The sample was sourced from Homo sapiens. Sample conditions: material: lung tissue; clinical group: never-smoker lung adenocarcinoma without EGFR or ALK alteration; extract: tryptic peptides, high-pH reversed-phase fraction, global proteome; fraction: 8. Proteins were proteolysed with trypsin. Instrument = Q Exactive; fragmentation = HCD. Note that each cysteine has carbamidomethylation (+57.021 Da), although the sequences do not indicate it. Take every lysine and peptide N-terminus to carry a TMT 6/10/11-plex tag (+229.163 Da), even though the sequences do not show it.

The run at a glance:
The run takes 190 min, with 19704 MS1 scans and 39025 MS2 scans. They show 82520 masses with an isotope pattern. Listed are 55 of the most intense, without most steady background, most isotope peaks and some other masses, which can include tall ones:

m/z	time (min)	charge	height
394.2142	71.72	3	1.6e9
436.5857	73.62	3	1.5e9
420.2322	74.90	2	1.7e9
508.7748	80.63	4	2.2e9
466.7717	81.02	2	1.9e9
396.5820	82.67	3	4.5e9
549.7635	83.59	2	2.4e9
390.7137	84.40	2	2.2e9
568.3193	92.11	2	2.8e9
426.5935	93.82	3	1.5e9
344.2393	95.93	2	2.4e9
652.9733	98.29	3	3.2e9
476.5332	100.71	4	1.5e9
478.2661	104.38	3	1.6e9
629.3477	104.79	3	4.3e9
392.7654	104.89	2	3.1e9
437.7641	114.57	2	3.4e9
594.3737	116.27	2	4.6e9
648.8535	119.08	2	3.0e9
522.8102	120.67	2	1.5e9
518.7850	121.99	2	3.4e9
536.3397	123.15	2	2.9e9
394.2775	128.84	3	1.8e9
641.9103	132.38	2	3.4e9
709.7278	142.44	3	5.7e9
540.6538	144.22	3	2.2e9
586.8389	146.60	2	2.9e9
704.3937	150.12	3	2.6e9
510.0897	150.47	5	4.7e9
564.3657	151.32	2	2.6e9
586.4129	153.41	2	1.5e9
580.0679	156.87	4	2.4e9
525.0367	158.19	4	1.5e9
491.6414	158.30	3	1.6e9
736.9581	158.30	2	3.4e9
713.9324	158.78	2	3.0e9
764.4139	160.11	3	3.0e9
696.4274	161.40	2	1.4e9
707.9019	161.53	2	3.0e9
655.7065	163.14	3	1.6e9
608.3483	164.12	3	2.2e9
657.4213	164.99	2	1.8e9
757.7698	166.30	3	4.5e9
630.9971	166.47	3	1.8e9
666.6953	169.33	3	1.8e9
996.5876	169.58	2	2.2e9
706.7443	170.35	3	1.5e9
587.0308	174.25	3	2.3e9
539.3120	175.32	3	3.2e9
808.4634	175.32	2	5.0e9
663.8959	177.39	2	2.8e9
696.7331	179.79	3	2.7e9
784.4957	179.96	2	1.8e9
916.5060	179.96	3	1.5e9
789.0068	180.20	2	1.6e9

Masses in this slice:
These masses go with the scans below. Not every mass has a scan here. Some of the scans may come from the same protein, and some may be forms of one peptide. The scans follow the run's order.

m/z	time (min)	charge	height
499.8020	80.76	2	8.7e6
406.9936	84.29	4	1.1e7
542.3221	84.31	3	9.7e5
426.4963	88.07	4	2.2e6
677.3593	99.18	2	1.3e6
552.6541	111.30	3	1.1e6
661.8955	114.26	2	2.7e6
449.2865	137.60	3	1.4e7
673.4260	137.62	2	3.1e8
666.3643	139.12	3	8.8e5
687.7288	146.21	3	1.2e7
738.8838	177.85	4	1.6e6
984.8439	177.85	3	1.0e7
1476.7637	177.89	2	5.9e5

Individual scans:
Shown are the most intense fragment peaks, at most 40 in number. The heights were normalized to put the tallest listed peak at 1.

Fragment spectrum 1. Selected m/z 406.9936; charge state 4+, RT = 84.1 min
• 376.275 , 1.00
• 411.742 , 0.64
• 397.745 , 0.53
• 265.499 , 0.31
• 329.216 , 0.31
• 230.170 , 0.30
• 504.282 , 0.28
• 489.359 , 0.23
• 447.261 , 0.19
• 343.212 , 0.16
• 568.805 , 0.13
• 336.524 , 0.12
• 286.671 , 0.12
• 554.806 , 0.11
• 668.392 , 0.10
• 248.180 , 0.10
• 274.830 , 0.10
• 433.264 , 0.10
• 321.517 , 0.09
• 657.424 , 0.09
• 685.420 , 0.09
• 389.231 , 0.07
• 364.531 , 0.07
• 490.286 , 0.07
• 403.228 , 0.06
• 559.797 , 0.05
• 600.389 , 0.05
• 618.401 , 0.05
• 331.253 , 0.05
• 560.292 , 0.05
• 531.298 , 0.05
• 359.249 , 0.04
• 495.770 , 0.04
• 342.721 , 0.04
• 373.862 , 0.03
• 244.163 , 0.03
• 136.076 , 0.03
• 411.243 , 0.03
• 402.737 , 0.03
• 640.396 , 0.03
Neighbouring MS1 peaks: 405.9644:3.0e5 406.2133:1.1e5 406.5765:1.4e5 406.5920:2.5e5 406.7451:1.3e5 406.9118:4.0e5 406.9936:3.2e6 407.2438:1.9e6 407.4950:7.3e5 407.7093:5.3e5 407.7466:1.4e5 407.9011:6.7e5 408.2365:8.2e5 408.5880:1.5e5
Ions assigned: 376.28 y1+, 489.36 y2+, 618.40 y3+, 286.67 b3++, 685.42 b4+, 343.21 b4++, 411.74 b5++, 274.83 b5+++, 447.26 b6++, 504.28 b7++, 336.52 b7+++, 568.81 b8++, 359.25 y1-NH3+, 600.39 y3-H2O+, 668.39 b4-NH3+, 403.23 b5-NH3++, 495.77 b7-NH3++, 559.80 b8-H2O++, 560.29 b8-NH3++, 657.42 a4+, 402.74 prec-NH3++++, 230.17 intact tag
Call: REGIHANEIK (almost certain, 99%)

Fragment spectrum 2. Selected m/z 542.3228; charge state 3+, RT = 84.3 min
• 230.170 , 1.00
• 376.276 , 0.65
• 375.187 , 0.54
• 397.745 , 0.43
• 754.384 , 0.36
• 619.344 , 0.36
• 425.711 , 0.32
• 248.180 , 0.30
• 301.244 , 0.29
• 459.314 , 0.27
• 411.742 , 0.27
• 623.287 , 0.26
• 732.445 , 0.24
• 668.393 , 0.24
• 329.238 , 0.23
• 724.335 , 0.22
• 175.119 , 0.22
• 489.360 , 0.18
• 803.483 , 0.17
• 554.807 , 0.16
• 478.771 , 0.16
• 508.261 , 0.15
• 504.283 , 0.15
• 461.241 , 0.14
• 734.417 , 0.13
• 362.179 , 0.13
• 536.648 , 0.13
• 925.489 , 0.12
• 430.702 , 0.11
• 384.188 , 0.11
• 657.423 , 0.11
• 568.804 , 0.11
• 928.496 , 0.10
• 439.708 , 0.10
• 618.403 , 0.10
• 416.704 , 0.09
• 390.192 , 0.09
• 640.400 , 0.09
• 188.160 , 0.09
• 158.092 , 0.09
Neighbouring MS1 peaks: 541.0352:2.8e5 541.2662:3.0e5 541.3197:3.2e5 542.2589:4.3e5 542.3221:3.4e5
The same neutral mass as scan 1, at another charge and at about the same time. Shared peaks include scan 1's b5++, b7++, b8++, y1+, y2+ and y3+.
Ions assigned: 376.28 y1+, 489.36 y2+, 618.40 y3+, 732.45 y4+, 803.48 y5+, 411.74 b5++, 504.28 b7++, 568.80 b8++, 668.39 b4-NH3+, 536.65 prec-NH3+++, 230.17 intact tag
Call: REGIHANEIK (almost certain, 99%)

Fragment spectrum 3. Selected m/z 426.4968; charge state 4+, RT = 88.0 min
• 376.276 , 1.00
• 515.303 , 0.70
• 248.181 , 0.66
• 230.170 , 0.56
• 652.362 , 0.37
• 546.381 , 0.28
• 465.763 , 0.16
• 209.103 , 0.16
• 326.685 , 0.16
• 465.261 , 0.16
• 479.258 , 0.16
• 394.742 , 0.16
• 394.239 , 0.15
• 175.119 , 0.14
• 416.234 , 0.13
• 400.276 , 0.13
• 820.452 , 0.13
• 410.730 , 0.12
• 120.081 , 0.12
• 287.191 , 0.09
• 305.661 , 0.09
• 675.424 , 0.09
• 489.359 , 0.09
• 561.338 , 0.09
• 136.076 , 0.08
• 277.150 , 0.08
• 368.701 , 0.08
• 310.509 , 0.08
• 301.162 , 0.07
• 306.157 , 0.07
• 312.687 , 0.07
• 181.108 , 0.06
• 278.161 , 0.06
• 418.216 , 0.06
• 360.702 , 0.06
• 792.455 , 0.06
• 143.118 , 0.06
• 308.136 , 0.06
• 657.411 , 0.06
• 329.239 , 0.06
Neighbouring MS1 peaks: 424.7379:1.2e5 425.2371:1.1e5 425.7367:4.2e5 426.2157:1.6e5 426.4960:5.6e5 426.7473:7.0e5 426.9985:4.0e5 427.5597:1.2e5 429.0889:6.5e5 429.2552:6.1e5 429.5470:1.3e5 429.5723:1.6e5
Ions assigned: 376.28 y1+, 489.36 y2+, 546.38 y3+, 675.42 y4+, 287.19 b1+, 400.28 b2+, 515.30 b3+, 652.36 b4+, 326.69 b4++, 820.45 b6+, 410.73 b6++, 479.26 b7++, 657.41 y4-H2O+, 792.46 a6+, 181.11 AH-CO internal, 209.10 AH internal, 306.16 HPA internal, 230.17 intact tag
Call: GIDHPAHAEGIK (almost certain, 99%)

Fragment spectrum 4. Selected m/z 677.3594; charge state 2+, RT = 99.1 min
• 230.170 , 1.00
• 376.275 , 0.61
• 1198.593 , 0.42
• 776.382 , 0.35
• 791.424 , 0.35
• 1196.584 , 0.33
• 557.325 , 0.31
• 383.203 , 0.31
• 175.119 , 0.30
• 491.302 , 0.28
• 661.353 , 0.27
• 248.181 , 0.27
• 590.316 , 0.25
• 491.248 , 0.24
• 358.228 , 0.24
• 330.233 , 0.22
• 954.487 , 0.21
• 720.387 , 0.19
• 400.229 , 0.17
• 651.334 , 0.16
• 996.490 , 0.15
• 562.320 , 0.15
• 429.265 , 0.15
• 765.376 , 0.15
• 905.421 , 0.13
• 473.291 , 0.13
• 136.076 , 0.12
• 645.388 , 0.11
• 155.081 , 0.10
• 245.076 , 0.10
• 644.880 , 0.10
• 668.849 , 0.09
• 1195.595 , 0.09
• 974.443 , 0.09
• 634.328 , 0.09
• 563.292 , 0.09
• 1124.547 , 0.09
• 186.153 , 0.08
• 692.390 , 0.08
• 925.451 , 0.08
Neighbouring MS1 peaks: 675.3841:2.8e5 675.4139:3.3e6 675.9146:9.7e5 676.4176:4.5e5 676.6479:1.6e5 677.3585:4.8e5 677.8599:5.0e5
Ions assigned: 175.12 y1+, 400.23 y4+, 563.29 y5+, 634.33 y6+, 925.45 y8+, 996.49 y9+, 358.23 b1+, 429.27 b2+, 557.33 b3+, 720.39 b4+, 791.42 b5+, 954.49 b6+, 383.20 y4-NH3+, 330.23 a1+, 692.39 a4+, 668.85 prec-NH3++, 136.08 Y immonium, 230.17 intact tag
Call: QAQYAYPGAR (almost certain, 99%)

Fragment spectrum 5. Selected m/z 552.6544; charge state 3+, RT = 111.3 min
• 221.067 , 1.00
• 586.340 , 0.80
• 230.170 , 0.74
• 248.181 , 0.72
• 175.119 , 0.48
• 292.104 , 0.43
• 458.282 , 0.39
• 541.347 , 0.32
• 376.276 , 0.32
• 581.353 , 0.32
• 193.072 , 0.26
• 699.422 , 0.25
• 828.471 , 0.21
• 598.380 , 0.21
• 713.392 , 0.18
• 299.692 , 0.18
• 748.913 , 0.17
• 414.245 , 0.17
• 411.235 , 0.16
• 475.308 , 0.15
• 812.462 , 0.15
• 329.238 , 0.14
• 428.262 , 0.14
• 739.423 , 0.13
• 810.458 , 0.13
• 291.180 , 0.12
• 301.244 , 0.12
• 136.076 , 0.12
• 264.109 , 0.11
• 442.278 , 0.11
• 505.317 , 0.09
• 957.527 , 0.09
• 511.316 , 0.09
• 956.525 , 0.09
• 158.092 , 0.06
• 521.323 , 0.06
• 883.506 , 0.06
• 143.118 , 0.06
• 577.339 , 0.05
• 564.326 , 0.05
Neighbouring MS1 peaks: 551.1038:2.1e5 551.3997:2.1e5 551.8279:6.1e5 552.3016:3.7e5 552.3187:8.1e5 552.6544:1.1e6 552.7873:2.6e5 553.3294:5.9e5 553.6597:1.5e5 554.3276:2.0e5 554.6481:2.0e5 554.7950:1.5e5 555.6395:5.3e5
Ions assigned: 175.12 y1+, 598.38 y5+, 299.69 y5++, 414.25 y8++, 329.24 b1+, 458.28 b2+, 586.34 b3+, 699.42 b4+, 828.47 b5+, 956.53 b7+, 158.09 y1-NH3+, 581.35 y5-NH3+, 291.18 y5-NH3++, 739.42 y7-NH3+, 810.46 b5-H2O+, 301.24 a1+, 230.17 intact tag, 957.53 b7+ isotope
Call: VEQIEAGTPGRLR with an M+1 precursor (almost certain, 99%)

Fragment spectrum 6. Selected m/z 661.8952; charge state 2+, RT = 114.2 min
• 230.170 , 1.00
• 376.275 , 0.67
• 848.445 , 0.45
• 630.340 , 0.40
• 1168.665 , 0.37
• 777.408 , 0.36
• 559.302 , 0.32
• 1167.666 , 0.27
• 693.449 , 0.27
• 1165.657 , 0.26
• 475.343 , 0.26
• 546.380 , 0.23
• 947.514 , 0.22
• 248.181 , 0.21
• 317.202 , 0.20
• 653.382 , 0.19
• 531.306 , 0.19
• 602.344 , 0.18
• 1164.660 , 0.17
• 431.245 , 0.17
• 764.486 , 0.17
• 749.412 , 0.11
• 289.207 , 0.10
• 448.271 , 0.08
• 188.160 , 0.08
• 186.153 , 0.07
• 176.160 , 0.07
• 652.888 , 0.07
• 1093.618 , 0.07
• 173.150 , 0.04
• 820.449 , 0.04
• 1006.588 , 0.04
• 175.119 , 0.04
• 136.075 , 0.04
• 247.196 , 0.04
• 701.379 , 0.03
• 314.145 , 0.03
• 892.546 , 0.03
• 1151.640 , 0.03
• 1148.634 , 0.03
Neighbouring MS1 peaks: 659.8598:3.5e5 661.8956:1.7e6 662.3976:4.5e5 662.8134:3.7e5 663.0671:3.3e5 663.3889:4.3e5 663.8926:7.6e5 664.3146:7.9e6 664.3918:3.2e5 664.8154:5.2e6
Ions assigned: 376.28 y1+, 475.34 y2+, 546.38 y3+, 693.45 y4+, 764.49 y5+, 892.55 y6+, 1006.59 y7+, 317.20 b1+, 431.25 b2+, 559.30 b3+, 630.34 b4+, 777.41 b5+, 848.45 b6+, 947.51 b7+, 289.21 a1+, 531.31 a3+, 602.34 a4+, 749.41 a5+, 820.45 a6+, 652.89 prec-H2O++, 653.38 prec-NH3++, 314.15 NQA internal, 230.17 intact tag
Call: SNQAFAVK (almost certain, 99%)

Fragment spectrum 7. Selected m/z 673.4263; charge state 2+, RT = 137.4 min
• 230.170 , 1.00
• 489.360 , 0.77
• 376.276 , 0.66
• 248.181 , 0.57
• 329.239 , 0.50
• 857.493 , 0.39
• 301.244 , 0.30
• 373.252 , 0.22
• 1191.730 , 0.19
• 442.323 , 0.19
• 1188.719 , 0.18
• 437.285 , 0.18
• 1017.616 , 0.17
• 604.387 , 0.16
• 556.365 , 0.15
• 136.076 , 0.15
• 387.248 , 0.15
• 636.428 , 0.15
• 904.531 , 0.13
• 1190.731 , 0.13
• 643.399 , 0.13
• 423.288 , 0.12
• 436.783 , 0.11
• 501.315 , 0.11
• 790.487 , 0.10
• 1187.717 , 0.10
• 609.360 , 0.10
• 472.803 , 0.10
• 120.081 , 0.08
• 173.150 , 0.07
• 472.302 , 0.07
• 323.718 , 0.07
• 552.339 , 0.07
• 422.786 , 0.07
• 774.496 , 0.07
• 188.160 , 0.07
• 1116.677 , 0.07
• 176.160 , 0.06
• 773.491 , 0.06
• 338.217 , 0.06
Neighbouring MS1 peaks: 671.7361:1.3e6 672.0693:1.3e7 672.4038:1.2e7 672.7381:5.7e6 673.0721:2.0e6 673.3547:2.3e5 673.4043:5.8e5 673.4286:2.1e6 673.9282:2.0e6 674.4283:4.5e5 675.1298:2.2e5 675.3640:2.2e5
Ions assigned: 376.28 y1+, 489.36 y2+, 604.39 y3+, 790.49 y5+, 904.53 y6+, 1017.62 y7+, 329.24 b1+, 442.32 b2+, 556.37 b3+, 643.40 b4+, 857.49 b6+, 301.24 a1+, 230.17 intact tag
Call: VINSVDIK (almost certain, 99%)

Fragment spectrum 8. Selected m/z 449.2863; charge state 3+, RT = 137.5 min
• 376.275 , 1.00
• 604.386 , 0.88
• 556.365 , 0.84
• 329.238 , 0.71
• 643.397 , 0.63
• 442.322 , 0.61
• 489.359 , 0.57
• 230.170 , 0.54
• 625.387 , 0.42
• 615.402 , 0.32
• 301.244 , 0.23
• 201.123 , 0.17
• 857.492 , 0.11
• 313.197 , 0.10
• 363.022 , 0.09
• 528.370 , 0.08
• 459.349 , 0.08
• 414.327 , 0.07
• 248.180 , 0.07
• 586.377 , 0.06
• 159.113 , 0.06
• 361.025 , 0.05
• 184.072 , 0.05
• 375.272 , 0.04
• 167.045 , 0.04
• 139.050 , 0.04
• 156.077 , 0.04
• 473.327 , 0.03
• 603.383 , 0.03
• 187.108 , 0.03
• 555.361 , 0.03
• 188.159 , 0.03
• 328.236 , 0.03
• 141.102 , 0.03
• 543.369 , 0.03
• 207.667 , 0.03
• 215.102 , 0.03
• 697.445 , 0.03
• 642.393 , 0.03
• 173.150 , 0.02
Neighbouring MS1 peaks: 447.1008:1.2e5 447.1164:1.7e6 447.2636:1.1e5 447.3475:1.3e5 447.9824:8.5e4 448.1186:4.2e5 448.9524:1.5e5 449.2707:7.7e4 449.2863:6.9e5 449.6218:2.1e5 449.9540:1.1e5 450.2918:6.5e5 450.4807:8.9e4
The same neutral mass as scan 7, at another charge and at about the same time. Shared peaks include that scan's b1+, b2+, b3+, b4+, b6+, y1+, y2+ and y3+.
Ions assigned: 376.28 y1+, 489.36 y2+, 604.39 y3+, 329.24 b1+, 442.32 b2+, 556.37 b3+, 643.40 b4+, 857.49 b6+, 586.38 y3-H2O+, 625.39 b4-H2O+, 301.24 a1+, 414.33 a2+, 528.37 a3+, 615.40 a4+, 159.11 SV-CO internal, 187.11 SV internal, 215.10 VD internal, 230.17 intact tag
Call: VINSVDIK (almost certain, 99%)

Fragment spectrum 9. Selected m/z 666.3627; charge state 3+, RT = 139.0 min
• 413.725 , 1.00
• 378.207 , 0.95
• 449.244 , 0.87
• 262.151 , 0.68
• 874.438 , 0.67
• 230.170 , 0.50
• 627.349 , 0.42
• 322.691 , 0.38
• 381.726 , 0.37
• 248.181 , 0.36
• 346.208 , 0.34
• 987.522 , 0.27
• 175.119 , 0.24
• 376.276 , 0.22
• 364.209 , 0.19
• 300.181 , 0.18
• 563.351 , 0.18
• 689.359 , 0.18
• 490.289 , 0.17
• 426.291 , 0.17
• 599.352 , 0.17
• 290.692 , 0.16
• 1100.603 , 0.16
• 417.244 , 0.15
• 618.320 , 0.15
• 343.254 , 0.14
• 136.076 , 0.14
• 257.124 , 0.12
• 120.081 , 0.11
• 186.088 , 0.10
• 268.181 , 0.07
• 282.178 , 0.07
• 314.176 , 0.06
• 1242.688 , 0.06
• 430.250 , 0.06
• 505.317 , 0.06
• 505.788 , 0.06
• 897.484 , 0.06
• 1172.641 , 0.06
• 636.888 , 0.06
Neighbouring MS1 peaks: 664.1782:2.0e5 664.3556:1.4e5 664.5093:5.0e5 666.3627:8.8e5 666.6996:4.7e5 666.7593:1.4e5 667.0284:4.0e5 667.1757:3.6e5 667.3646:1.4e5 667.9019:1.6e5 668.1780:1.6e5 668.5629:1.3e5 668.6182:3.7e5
Ions assigned: 175.12 y1+, 262.15 y2+, 618.32 y5+, 689.36 y6+, 874.44 y8+, 987.52 y9+, 1100.60 y10+, 1242.69 y12+, 343.25 b1+, 490.29 b2+, 627.35 b3+, 314.18 b3++, 378.21 b4++, 413.73 b5++, 897.48 b6+, 449.24 b6++, 505.79 b7++, 426.29 b2-CH4SO+, 563.35 b3-CH4SO+, 599.35 a3+, 186.09 GQ internal, 257.12 GQA internal, 230.17 intact tag
Call: LM(ox)HQAALLGQALQDSR (almost certain, 99%)

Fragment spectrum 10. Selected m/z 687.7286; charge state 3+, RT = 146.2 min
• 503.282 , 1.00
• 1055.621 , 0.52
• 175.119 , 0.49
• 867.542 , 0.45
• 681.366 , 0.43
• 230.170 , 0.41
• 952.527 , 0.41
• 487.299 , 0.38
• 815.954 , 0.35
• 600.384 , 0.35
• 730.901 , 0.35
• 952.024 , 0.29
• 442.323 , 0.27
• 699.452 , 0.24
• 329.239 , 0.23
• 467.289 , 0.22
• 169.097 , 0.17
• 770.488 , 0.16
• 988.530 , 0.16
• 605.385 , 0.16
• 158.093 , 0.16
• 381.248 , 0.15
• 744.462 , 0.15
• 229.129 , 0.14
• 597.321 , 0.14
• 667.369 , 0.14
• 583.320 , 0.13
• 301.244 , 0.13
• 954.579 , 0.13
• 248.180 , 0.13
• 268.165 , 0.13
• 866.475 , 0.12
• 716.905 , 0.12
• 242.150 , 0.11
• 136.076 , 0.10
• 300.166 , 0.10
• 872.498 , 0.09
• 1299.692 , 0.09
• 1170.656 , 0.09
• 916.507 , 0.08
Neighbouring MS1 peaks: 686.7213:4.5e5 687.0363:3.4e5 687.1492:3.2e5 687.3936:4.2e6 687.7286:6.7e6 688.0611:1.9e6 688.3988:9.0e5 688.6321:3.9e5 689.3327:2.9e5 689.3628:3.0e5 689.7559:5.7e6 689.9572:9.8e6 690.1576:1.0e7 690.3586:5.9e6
Ions assigned: 175.12 y1+, 487.30 y5+, 600.38 y6+, 699.45 y7+, 770.49 y8+, 867.54 y9+, 954.58 y10+, 1055.62 y11+, 1170.66 y12+, 1299.69 y13+, 866.48 y16++, 329.24 b1+, 442.32 b2+, 605.39 b3+, 381.25 b4++, 503.28 b6++, 597.32 b8++, 681.37 b10++, 730.90 b11++, 815.95 b13++, 872.50 b14++, 158.09 y1-NH3+, 229.13 y2-NH3+, 300.17 y3-NH3+, 744.46 b4-NH3+, 988.53 b6-NH3+, 301.24 a1+, 169.10 PA internal, 242.15 GLA internal, 268.17 PAV internal, 136.08 Y immonium, 230.17 intact tag
Call: VLYREDTSPAVLGLAAR with an M+1 precursor (almost certain, 99%)

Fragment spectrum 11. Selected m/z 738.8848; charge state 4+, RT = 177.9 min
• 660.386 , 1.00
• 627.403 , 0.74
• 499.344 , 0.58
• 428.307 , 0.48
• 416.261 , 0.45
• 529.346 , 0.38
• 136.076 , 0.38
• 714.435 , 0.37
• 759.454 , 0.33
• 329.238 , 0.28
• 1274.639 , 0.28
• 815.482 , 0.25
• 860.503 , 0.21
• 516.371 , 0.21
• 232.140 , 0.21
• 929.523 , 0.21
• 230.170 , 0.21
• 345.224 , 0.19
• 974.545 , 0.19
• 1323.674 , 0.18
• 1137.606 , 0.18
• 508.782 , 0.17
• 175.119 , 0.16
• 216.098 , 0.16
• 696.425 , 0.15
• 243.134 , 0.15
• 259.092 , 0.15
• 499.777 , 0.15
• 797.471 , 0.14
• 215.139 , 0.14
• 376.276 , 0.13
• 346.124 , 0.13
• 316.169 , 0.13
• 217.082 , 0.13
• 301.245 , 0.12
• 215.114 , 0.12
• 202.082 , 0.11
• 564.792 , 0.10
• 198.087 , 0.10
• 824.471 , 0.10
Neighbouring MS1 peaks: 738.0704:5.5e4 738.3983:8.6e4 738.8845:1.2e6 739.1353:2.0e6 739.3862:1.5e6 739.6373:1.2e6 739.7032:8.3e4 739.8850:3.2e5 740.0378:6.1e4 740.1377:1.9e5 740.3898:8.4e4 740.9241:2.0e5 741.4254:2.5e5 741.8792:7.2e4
Ions assigned: 175.12 y1+, 232.14 y2+, 345.22 y3+, 416.26 y4+, 529.35 y5+, 660.39 y6+, 759.45 y7+, 860.50 y8+, 974.55 y9+, 1137.61 y10+, 1323.67 y12+, 329.24 b1+, 428.31 b2+, 499.34 b3+, 627.40 b4+, 714.44 b5+, 815.48 b6+, 929.52 b7+, 1274.64 b10+, 215.11 y2-NH3+, 696.43 b5-H2O+, 797.47 b6-H2O+, 301.25 a1+, 198.09 QS-H2O internal, 202.08 NS internal, 215.14 EI-CO internal, 216.10 QS internal, 217.08 SE internal, 243.13 EI internal, 259.09 EE internal, 316.17 MLA internal, 346.12 SEE internal, 136.08 Y immonium, 230.17 intact tag
Call: VVAQSTNSEEIIEGEYNTVMLAIGR (almost certain, 99%)

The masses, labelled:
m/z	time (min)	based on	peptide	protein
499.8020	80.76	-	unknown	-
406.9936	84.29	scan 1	REGIHANEIK	CDC42BPA
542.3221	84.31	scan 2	REGIHANEIK	CDC42BPA
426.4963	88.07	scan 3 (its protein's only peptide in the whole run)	GIDHPAHAEGIK	SAMD12 (rests on one peptide)
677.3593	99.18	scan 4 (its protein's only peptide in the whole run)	QAQYAYPGAR	NID2 (rests on one peptide)
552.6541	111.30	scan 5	VEQIEAGTPGRLR with an M+1 precursor	TXNRD1
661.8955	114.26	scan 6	SNQAFAVK	RPS6KA5
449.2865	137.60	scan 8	VINSVDIK	WDR1
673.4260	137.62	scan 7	VINSVDIK	WDR1
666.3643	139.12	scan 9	LM(ox)HQAALLGQALQDSR	TXNRD1
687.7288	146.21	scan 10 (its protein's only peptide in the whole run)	VLYREDTSPAVLGLAAR with an M+1 precursor	NID2 (rests on one peptide)
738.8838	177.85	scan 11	VVAQSTNSEEIIEGEYNTVMLAIGR	TXNRD1
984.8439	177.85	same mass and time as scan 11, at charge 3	VVAQSTNSEEIIEGEYNTVMLAIGR	TXNRD1
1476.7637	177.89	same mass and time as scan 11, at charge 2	VVAQSTNSEEIIEGEYNTVMLAIGR	TXNRD1

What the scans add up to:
- Scans 4 and 10: 2 peptides of Nidogen-2 (NID2, Q14112). These scans cover residues 122-138 and 948-957 of its 1375 residues.
- Scans 5, 9 and 11: 3 peptides of Thioredoxin reductase 1, cytoplasmic (TXNRD1, Q16881). These scans cover residues 219-234 and 406-443 of its 649 residues.